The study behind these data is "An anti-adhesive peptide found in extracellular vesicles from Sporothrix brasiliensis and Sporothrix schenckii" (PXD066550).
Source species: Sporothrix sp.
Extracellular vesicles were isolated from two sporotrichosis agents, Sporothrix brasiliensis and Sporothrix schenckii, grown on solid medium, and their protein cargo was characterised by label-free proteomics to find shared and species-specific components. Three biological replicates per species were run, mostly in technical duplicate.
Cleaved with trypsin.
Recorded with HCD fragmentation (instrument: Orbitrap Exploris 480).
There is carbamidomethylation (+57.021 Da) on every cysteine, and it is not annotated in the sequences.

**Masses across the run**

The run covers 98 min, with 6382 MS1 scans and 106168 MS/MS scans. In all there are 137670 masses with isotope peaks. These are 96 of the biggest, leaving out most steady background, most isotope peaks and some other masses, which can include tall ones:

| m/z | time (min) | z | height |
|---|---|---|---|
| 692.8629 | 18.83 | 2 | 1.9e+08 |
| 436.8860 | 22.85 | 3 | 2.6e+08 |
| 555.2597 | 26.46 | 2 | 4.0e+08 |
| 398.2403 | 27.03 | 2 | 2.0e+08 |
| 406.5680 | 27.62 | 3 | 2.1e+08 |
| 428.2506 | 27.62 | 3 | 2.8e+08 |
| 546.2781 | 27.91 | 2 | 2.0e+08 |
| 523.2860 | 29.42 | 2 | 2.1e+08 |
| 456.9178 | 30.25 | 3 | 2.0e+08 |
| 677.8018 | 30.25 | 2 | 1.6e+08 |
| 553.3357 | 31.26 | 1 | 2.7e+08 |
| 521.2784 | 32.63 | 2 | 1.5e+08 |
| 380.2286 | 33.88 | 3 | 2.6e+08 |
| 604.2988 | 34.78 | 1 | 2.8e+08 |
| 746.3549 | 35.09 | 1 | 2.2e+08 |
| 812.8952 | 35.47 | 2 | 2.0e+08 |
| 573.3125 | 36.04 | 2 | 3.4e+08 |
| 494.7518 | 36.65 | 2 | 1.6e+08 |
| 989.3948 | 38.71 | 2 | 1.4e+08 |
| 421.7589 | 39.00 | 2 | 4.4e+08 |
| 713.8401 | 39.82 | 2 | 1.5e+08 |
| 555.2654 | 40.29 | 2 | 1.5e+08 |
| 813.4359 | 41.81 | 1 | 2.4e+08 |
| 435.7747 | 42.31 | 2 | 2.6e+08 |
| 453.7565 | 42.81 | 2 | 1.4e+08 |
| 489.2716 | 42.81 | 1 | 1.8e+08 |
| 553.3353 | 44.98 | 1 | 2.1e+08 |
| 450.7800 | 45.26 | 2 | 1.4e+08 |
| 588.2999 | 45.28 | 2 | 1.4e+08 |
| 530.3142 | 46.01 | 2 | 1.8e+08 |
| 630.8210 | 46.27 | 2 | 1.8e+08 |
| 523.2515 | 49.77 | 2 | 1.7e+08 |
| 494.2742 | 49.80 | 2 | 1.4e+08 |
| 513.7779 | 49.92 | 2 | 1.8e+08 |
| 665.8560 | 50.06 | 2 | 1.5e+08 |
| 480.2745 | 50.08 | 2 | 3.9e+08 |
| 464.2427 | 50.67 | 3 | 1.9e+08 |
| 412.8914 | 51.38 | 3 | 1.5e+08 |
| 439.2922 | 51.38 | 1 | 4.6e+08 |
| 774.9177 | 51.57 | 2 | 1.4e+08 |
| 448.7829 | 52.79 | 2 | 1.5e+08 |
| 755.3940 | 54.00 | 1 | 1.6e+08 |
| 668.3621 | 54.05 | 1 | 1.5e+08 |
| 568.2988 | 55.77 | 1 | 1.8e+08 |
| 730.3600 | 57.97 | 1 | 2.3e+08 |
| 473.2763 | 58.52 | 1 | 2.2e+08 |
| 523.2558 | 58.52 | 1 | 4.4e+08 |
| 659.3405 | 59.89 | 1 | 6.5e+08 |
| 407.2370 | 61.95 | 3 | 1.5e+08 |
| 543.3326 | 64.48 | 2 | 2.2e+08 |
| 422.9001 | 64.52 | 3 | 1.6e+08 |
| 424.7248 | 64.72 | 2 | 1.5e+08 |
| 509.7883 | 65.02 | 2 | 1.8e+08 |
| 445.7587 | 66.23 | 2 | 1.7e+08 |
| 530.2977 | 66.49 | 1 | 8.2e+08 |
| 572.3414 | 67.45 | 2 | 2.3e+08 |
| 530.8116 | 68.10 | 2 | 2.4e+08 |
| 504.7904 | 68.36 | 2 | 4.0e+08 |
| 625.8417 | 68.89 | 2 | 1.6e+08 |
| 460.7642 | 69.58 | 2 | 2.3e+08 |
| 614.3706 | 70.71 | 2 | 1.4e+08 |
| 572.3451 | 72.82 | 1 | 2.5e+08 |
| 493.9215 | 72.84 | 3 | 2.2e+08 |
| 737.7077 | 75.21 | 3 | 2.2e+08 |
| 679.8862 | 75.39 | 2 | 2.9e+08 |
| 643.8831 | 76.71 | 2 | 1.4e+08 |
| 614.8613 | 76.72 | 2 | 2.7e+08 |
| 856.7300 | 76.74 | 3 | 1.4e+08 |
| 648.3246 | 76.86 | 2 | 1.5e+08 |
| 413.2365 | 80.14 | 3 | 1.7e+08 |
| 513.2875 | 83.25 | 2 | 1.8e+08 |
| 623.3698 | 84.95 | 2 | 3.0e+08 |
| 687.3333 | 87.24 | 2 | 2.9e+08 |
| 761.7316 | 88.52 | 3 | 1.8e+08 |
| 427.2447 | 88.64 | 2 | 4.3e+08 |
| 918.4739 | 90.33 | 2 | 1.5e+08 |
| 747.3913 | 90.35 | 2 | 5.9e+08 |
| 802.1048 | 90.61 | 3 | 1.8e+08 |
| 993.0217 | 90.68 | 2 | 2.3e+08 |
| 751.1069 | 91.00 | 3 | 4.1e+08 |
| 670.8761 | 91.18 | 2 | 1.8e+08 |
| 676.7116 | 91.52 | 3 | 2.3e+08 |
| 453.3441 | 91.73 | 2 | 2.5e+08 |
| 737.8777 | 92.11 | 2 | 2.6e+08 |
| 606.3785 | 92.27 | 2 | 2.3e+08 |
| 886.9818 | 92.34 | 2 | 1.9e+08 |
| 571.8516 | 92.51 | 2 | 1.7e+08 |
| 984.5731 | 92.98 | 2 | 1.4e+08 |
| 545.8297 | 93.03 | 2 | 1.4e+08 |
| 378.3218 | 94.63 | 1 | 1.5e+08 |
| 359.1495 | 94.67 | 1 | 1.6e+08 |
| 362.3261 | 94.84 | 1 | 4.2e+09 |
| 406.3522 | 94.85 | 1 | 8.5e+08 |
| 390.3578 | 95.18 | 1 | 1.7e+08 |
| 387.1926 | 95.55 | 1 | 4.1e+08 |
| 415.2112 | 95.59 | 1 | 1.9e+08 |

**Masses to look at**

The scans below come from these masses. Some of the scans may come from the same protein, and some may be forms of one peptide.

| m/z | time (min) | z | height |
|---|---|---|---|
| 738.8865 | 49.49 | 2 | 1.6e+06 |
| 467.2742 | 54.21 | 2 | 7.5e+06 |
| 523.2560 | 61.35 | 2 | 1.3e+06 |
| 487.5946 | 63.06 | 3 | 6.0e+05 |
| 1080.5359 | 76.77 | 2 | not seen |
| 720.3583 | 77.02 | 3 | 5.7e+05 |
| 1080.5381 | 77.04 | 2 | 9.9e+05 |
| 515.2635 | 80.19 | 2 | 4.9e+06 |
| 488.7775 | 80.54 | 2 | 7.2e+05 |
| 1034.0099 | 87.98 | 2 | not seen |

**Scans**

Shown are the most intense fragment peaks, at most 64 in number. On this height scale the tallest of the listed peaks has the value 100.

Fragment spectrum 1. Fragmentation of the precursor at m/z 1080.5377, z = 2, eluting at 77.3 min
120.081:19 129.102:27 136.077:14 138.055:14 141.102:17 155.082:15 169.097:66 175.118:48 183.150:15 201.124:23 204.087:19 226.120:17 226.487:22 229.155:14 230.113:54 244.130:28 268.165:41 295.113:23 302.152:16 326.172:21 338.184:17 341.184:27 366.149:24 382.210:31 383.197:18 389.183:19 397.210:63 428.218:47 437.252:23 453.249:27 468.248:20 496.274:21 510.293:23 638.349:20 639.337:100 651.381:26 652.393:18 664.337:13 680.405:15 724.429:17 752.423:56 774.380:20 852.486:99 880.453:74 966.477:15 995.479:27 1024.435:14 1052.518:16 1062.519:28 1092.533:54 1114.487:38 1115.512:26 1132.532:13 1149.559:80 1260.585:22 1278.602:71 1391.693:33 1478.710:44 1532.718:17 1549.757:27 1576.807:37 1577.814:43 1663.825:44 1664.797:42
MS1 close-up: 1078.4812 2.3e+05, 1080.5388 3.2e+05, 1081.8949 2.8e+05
Peak assignments:
| m/z | ion |
|---|---|
| 175.118 | y(1) |
| 338.184 | y(2) |
| 437.252 | y(3) |
| 651.381 | y(5) |
| 880.453 | y(8) |
| 995.479 | y(9) |
| 1092.533 | y(10) |
| 1149.559 | y(11) |
| 1278.602 | y(12) |
| 1391.693 | y(13) |
| 1478.710 | y(14) |
| 1549.757 | y(15) |
| 1663.825 | y(16) |
| 326.172 | b(3) |
| 397.210 | b(4) |
| 496.274 | b(5) |
| 1132.532 | y(11)-NH3 |
| 1260.585 | y(12)-H2O |
| 1532.718 | y(15)-NH3 |
| 664.337 | b(7)-NH3 |
| 201.124 | a(2) |
| 268.165 | int PAV |
| 382.210 | int PAVN |
| 453.249 | int PAVNA |
| 136.077 | imm(Y) |
Proposed peptide: DLPAVNASIEGPN(deam)GGDTIVYR via the M+1 peak, probability 0.85
From: dihydrolipoyllysine-residue succinyltransferase (KGD2, A0ABP0BNW1, Sporothrix eucalyptigena)

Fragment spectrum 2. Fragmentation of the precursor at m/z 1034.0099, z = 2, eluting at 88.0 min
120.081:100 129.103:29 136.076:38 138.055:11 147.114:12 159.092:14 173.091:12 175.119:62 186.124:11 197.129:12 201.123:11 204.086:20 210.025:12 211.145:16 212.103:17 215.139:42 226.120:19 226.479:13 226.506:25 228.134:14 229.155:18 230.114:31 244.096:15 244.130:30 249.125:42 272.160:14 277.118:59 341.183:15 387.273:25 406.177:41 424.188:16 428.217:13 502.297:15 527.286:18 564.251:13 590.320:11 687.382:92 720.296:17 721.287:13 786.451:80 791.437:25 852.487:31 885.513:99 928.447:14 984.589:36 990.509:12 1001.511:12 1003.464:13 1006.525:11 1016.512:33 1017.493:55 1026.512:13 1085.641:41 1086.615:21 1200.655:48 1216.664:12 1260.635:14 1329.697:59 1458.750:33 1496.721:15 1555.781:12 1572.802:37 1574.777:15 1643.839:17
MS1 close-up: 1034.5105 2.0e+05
Peak assignments:
| m/z | ion |
|---|---|
| 175.119 | y(1) |
| 387.273 | y(3) |
| 502.297 | y(4) |
| 687.382 | y(6) |
| 786.451 | y(7) |
| 885.513 | y(8) |
| 984.589 | y(9) |
| 1085.641 | y(10) |
| 1200.655 | y(11) |
| 1329.697 | y(12) |
| 1458.750 | y(13) |
| 1572.802 | y(14) |
| 1643.839 | y(15) |
| 277.118 | b(2) |
| 424.188 | b(3) |
| 1555.781 | y(14)-NH3 |
| 406.177 | b(3)-H2O |
| 720.296 | b(6)-H2O |
| 721.287 | b(6)-NH3 |
| 249.125 | a(2) |
| 201.123 | int TV |
| 244.096 | int NE |
| 120.081 | imm(F) |
Proposed peptide: EFFANEEDTVVVGQDLVR, probability 0.99
From: dihydrolipoyllysine-residue succinyltransferase (KGD2, A0ABP0BNW1, Sporothrix eucalyptigena)

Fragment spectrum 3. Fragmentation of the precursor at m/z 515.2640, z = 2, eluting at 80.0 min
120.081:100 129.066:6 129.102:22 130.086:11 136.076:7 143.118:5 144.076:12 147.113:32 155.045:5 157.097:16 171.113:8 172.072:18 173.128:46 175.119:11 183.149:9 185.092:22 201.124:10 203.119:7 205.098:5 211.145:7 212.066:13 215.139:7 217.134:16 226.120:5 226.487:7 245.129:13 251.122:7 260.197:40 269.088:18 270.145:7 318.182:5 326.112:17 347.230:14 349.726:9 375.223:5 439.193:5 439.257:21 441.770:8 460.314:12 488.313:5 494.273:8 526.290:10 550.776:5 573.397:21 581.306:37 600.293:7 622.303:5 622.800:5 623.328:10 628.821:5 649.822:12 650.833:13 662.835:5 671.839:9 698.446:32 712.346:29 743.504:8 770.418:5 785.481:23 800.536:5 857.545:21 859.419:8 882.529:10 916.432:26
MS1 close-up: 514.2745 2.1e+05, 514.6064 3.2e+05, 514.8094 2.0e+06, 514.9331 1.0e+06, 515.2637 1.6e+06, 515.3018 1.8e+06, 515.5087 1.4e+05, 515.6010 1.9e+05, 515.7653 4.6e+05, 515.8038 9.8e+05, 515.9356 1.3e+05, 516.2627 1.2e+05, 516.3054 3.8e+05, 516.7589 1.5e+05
Peak assignments:
| m/z | ion |
|---|---|
| 175.119 | y(1) |
| 494.273 | y(4) |
| 581.306 | y(5) |
| 712.346 | y(6) |
| 859.419 | y(7) |
| 916.432 | y(8) |
| 171.113 | b(2) |
| 318.182 | b(3) |
| 143.118 | a(2) |
| 120.081 | imm(F) |
Proposed peptide: LGFMSAFTR, probability 0.99
From: dihydrolipoyllysine-residue succinyltransferase (KGD2, A0ABP0BNW1, Sporothrix eucalyptigena)
Likely co-fragmented peptide: FPSPLLDIK (2+, m/z 515.30): y(1) 147.113, b(2) 245.129, y(2) 260.197, y(3) 375.223, y(6) 698.446, y(7) 785.481, y(8) 882.529

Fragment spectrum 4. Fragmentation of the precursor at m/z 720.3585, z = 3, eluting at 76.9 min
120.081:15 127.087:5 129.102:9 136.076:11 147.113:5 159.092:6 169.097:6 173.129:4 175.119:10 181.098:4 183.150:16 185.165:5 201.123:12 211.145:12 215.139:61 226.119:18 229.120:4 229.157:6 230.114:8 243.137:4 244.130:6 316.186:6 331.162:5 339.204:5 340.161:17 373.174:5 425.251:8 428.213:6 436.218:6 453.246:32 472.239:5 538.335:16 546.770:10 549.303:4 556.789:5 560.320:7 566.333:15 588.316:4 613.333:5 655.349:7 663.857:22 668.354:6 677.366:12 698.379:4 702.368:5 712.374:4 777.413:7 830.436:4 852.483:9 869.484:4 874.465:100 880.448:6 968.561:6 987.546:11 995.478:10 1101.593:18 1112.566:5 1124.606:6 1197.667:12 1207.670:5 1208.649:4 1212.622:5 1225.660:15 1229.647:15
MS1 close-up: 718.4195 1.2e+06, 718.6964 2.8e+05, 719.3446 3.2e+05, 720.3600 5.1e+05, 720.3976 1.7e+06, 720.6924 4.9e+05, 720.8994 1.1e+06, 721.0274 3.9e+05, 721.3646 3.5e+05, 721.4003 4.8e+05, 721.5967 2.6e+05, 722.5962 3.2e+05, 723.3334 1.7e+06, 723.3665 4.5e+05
Peak assignments:
| m/z | ion |
|---|---|
| 175.119 | y(1) |
| 880.448 | y(8) |
| 995.478 | y(9) |
| 546.770 | y(10)²⁺ |
| 229.120 | b(2) |
| 201.123 | a(2) |
| 136.076 | imm(Y) |
Proposed peptide: DLPAVNASIEGPN(deam)GGDTIVYR, probability 0.70
From: dihydrolipoyllysine-residue succinyltransferase (KGD2, A0ABP0BNW1, Sporothrix eucalyptigena), if the peptide is right

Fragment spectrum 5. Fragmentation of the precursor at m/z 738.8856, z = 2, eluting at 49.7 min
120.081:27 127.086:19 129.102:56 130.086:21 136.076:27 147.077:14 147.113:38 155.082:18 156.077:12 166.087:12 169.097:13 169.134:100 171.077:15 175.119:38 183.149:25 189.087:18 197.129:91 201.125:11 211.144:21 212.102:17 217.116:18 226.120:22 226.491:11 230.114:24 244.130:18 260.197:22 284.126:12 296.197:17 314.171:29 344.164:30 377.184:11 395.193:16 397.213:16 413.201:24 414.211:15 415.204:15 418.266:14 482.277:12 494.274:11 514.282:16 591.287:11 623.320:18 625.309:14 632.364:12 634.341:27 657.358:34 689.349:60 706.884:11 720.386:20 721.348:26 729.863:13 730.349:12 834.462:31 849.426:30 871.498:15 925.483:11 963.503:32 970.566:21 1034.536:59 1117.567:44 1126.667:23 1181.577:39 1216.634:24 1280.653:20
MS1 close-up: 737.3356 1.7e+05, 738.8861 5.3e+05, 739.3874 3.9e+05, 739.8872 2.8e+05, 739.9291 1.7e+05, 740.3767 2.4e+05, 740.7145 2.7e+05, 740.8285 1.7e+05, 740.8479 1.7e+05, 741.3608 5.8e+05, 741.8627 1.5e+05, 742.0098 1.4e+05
Peak assignments:
| m/z | ion |
|---|---|
| 147.113 | y(1) |
| 260.197 | y(2) |
| 418.266 | y(4) |
| 634.341 | y(6) |
| 834.462 | y(8) |
| 963.503 | y(9) |
| 1034.536 | y(10) |
| 1181.577 | y(11) |
| 591.287 | y(11)²⁺ |
| 1280.653 | y(12) |
| 689.349 | y(13)²⁺ |
| 197.129 | b(2) |
| 296.197 | b(3) |
| 730.349 | b(7) |
| 129.102 | y(1)-H2O |
| 130.086 | y(1)-NH3 |
| 1117.567 | y(11)-CH4SO |
| 625.309 | b(6)-H2O |
| 169.134 | a(2) |
| 706.884 | prec-CH4SO²⁺ |
| 344.164 | int PVM(ox) |
| 415.204 | int PVM(ox)A |
Proposed peptide: VPVM(ox)AESISEGTLK, probability 0.99
From: dihydrolipoyllysine-residue succinyltransferase (KGD2, A0ABP0BNW1, Sporothrix eucalyptigena)

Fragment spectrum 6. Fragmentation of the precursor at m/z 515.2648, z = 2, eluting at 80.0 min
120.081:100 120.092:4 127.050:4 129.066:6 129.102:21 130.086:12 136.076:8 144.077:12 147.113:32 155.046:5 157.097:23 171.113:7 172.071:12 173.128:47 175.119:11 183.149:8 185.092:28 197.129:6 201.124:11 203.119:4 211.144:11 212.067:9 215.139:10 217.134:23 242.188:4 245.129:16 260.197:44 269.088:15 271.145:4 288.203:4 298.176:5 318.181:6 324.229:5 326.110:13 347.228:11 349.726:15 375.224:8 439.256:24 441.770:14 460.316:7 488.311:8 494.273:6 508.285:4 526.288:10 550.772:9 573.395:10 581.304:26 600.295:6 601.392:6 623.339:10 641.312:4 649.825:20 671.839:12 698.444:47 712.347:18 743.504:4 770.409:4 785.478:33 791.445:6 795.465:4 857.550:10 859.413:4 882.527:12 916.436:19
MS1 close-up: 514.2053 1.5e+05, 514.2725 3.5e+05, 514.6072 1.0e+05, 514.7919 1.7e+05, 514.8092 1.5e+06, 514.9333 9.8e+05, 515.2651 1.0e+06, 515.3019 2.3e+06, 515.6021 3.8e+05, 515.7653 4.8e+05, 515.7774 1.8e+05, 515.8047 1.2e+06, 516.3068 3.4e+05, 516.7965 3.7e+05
The same precursor as scan 3 and at about the same time. The peaks in common include that scan's b(2), b(3), y(1), y(4), y(5), y(6), y(7) and y(8).
Peak assignments:
| m/z | ion |
|---|---|
| 175.119 | y(1) |
| 494.273 | y(4) |
| 581.304 | y(5) |
| 712.347 | y(6) |
| 859.413 | y(7) |
| 916.436 | y(8) |
| 171.113 | b(2) |
| 318.181 | b(3) |
| 120.081 | imm(F) |
Proposed peptide: LGFMSAFTR, probability 0.99
From: dihydrolipoyllysine-residue succinyltransferase (KGD2, A0ABP0BNW1, Sporothrix eucalyptigena)
Likely co-fragmented peptide: FPSPLLDIK (2+, m/z 515.30): y(1) 147.113, b(2) 245.129, y(2) 260.197, y(3) 375.224, y(4) 488.311, y(5) 601.392, y(6) 698.444, b(7) 770.409, y(7) 785.478, y(8) 882.527

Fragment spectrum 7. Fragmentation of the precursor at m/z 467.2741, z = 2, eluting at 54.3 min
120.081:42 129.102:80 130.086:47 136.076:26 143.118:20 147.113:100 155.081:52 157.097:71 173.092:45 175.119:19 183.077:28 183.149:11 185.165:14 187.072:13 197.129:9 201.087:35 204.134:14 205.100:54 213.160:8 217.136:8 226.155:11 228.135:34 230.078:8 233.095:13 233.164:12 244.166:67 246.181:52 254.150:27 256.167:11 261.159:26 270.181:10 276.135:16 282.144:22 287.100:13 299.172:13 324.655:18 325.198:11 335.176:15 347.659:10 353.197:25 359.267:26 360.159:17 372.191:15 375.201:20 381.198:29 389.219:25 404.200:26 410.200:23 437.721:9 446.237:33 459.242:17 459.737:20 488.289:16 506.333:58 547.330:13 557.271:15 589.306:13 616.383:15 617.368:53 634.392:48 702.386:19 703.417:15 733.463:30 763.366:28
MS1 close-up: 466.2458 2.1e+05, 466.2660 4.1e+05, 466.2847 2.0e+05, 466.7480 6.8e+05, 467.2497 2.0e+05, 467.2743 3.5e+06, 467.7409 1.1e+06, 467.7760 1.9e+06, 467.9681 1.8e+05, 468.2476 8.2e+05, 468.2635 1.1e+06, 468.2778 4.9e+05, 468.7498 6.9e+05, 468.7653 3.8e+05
Peak assignments:
| m/z | ion |
|---|---|
| 147.113 | y(1) |
| 246.181 | y(2) |
| 359.267 | y(3) |
| 506.333 | y(4) |
| 634.392 | y(5) |
| 733.463 | y(6) |
| 201.087 | b(2) |
| 129.102 | y(1)-H2O |
| 130.086 | y(1)-NH3 |
| 617.368 | y(5)-NH3 |
| 183.077 | b(2)-H2O |
| 282.144 | b(3)-H2O |
| 410.200 | b(4)-H2O |
| 557.271 | b(5)-H2O |
| 173.092 | a(2) |
| 299.172 | int AVQ |
| 375.201 | int VQF |
| 389.219 | int QFL |
| 446.237 | int AVQF |
| 488.289 | int VQFL |
| 120.081 | imm(F) |
Proposed peptide: EAVQFLVK, probability 0.99
From: dihydrolipoyllysine-residue succinyltransferase (KGD2, A0ABP0BNW1, Sporothrix eucalyptigena)

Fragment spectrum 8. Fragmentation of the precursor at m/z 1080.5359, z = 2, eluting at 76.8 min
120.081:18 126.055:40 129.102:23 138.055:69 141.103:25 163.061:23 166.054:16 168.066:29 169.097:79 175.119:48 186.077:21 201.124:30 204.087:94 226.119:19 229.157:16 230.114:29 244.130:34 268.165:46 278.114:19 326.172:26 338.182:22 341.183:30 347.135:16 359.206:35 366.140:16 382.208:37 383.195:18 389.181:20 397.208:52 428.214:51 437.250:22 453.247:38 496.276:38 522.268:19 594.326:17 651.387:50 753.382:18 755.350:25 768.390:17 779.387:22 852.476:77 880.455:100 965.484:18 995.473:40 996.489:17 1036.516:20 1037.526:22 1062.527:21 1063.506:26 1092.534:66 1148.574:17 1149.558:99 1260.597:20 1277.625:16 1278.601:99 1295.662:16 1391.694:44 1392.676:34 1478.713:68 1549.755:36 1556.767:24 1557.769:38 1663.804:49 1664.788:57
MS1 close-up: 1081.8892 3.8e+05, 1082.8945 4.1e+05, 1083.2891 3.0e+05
Peak assignments:
| m/z | ion |
|---|---|
| 175.119 | y(1) |
| 338.182 | y(2) |
| 437.250 | y(3) |
| 651.387 | y(5) |
| 880.455 | y(8) |
| 995.473 | y(9) |
| 1092.534 | y(10) |
| 1149.558 | y(11) |
| 1278.601 | y(12) |
| 1391.694 | y(13) |
| 1478.713 | y(14) |
| 1549.755 | y(15) |
| 1663.804 | y(16) |
| 326.172 | b(3) |
| 397.208 | b(4) |
| 496.276 | b(5) |
| 768.390 | b(8) |
| 1260.597 | y(12)-H2O |
| 201.124 | a(2) |
| 141.103 | int PA-CO |
| 169.097 | int PA |
| 268.165 | int PAV |
| 382.208 | int PAVN |
| 453.247 | int PAVNA |
Proposed peptide: DLPAVNASIEGPN(deam)GGDTIVYR via the M+1 peak, probability 0.90
From: dihydrolipoyllysine-residue succinyltransferase (KGD2, A0ABP0BNW1, Sporothrix eucalyptigena)

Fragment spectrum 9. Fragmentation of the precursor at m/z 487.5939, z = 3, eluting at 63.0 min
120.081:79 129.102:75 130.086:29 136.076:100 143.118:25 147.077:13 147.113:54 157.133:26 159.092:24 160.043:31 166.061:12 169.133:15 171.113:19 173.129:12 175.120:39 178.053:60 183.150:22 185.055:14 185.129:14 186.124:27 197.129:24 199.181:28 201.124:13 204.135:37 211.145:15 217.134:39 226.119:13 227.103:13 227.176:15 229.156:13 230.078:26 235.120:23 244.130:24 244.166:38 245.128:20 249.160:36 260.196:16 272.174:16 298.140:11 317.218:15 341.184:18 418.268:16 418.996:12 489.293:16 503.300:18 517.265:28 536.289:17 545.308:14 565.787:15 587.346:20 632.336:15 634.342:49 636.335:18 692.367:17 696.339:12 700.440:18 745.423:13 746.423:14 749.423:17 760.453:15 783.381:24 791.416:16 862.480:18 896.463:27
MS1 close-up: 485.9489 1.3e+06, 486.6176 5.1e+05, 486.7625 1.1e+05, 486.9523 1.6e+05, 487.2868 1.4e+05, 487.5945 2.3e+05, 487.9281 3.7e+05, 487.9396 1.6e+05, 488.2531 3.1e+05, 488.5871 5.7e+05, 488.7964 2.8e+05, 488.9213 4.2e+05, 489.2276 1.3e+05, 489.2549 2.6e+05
Against scan 5, the neutral mass is about 16.00 Da lighter. Recurring here: that scan's b(2), y(1), y(2), y(4) and y(6).
Peak assignments:
| m/z | ion |
|---|---|
| 147.113 | y(1) |
| 260.196 | y(2) |
| 418.268 | y(4) |
| 634.342 | y(6) |
| 197.129 | b(2) |
| 129.102 | y(1)-H2O |
| 130.086 | y(1)-NH3 |
| 201.124 | y(4)-NH3²⁺ |
| 696.339 | b(7)-H2O |
| 896.463 | b(9)-H2O |
| 169.133 | a(2) |
Proposed peptide: VPVMAESISEGTLK, probability 0.90
From: dihydrolipoyllysine-residue succinyltransferase (KGD2, A0ABP0BNW1, Sporothrix eucalyptigena)

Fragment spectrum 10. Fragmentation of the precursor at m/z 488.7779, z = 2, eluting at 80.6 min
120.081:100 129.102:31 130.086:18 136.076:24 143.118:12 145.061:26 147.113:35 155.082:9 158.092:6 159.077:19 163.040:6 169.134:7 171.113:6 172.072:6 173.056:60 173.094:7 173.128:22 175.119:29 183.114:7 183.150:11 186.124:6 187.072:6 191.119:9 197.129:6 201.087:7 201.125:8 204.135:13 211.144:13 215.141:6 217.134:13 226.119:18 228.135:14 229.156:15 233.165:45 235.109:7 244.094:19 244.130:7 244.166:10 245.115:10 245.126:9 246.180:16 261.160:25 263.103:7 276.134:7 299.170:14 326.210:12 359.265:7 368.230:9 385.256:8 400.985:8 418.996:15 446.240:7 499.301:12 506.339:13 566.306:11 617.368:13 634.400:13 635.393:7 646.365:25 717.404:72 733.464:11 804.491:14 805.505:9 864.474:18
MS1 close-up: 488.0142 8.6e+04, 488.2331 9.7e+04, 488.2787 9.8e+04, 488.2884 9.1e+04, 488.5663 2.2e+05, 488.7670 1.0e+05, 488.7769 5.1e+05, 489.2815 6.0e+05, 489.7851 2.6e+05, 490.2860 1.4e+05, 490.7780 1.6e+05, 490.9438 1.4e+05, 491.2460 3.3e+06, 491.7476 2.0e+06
Compared with scan 7, this peptide measures about 43.01 Da heavier. Recurring here: scan 7's y(1), y(2), y(3), y(4), y(5) and y(6). Shifted by that mass: that scan's b(2) to 244.094.
Peak assignments:
| m/z | ion |
|---|---|
| 147.113 | y(1) |
| 246.180 | y(2) |
| 359.265 | y(3) |
| 506.339 | y(4) |
| 634.400 | y(5) |
| 733.464 | y(6) |
| 804.491 | y(7) |
| 173.056 | b(1) |
| 244.094 | b(2) |
| 129.102 | y(1)-H2O |
| 130.086 | y(1)-NH3 |
| 229.156 | y(2)-NH3 |
| 617.368 | y(5)-NH3 |
| 145.061 | a(1) |
| 299.170 | int AVQ |
| 446.240 | int AVQF |
| 120.081 | imm(F) |
Proposed peptide: (carb)-EAVQFLVK, probability 0.90
From: dihydrolipoyllysine-residue succinyltransferase (KGD2, A0ABP0BNW1, Sporothrix eucalyptigena)

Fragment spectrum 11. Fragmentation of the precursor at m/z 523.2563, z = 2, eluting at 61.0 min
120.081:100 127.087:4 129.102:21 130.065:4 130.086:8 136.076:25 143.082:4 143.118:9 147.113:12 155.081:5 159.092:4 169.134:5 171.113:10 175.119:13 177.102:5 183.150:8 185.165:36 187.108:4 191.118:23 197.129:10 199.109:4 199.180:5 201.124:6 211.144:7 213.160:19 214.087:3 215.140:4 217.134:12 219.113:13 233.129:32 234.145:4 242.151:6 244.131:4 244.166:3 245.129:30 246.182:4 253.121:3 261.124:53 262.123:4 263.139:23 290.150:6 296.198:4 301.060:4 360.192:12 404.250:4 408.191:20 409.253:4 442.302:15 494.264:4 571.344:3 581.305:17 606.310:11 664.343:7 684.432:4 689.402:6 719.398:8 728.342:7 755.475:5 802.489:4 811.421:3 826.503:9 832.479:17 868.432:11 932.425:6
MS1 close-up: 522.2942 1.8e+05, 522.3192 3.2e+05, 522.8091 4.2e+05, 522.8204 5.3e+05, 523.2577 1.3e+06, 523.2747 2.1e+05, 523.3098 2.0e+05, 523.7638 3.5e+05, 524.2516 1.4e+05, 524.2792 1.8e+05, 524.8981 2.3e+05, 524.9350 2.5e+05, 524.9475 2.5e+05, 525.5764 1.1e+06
Against scan 6, the neutral mass is about 15.98 Da heavier. The peaks in common include scan 6's b(2), y(1) and y(5). Moved by the same mass: scan 6's y(6) to 728.342, y(8) to 932.425.
Peak assignments:
| m/z | ion |
|---|---|
| 175.119 | y(1) |
| 581.305 | y(5) |
| 728.342 | y(6) |
| 932.425 | y(8) |
| 171.113 | b(2) |
| 664.343 | y(6)-CH4SO |
| 868.432 | y(8)-CH4SO |
| 143.118 | a(2) |
| 120.081 | imm(F) |
Proposed peptide: LGFM(ox)SAFTR, probability 0.75
From: dihydrolipoyllysine-residue succinyltransferase (KGD2, A0ABP0BNW1, Sporothrix eucalyptigena), if the peptide is right

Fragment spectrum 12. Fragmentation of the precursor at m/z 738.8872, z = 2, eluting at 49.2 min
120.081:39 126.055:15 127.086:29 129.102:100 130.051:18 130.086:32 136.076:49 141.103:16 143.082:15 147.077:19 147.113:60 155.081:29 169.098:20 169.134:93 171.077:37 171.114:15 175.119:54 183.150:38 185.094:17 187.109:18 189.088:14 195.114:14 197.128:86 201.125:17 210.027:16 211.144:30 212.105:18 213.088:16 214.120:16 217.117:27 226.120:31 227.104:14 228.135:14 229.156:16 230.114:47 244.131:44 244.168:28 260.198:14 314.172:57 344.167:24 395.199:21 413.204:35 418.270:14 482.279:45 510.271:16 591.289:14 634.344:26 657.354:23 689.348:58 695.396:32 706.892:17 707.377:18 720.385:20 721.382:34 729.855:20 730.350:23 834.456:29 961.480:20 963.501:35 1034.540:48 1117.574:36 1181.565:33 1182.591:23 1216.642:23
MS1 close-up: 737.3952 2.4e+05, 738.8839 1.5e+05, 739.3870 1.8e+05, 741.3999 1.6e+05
Same precursor as scan 5. Shared peaks include scan 5's y(4), y(6), y(8), y(9), y(10), y(11), y(11)²⁺ and y(13)²⁺.
Peak assignments:
| m/z | ion |
|---|---|
| 147.113 | y(1) |
| 260.198 | y(2) |
| 418.270 | y(4) |
| 634.344 | y(6) |
| 834.456 | y(8) |
| 963.501 | y(9) |
| 1034.540 | y(10) |
| 1181.565 | y(11) |
| 591.289 | y(11)²⁺ |
| 689.348 | y(13)²⁺ |
| 197.128 | b(2) |
| 730.350 | b(7) |
| 129.102 | y(1)-H2O |
| 130.086 | y(1)-NH3 |
| 1117.574 | y(11)-CH4SO |
| 1216.642 | y(12)-CH4SO |
| 657.354 | y(13)-CH4SO²⁺ |
| 169.134 | a(2) |
| 344.167 | int PVM(ox) |
Proposed peptide: VPVM(ox)AESISEGTLK, probability 0.99
From: dihydrolipoyllysine-residue succinyltransferase (KGD2, A0ABP0BNW1, Sporothrix eucalyptigena)

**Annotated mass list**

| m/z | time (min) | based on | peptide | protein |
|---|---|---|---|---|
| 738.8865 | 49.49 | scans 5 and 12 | VPVM(ox)AESISEGTLK | KGD2 |
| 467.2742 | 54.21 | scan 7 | EAVQFLVK | KGD2 |
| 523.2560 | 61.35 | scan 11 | LGFM(ox)SAFTR (uncertain) | KGD2, if the peptide is right |
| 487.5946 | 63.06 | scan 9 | VPVMAESISEGTLK | KGD2 |
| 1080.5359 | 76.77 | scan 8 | DLPAVNASIEGPN(deam)GGDTIVYR via the M+1 peak | KGD2 |
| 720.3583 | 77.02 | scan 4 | DLPAVNASIEGPN(deam)GGDTIVYR (uncertain) | KGD2, if the peptide is right |
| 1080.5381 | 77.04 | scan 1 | DLPAVNASIEGPN(deam)GGDTIVYR via the M+1 peak | KGD2 |
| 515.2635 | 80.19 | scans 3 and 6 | LGFMSAFTR | KGD2 |
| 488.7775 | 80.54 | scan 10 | (carb)-EAVQFLVK | KGD2 |
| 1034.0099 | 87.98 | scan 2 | EFFANEEDTVVVGQDLVR | KGD2 |

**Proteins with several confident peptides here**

- Scans 1, 2, 3, 5, 6, 7, 8, 9, 10 and 12: 5 peptides of dihydrolipoyllysine-residue succinyltransferase (KGD2, A0ABP0BNW1, Sporothrix eucalyptigena). These scans cover residues 44-57, 95-112, 245-253, 261-281 and 400-407 of its 420 residues. Scans 4 and 11 may belong here too.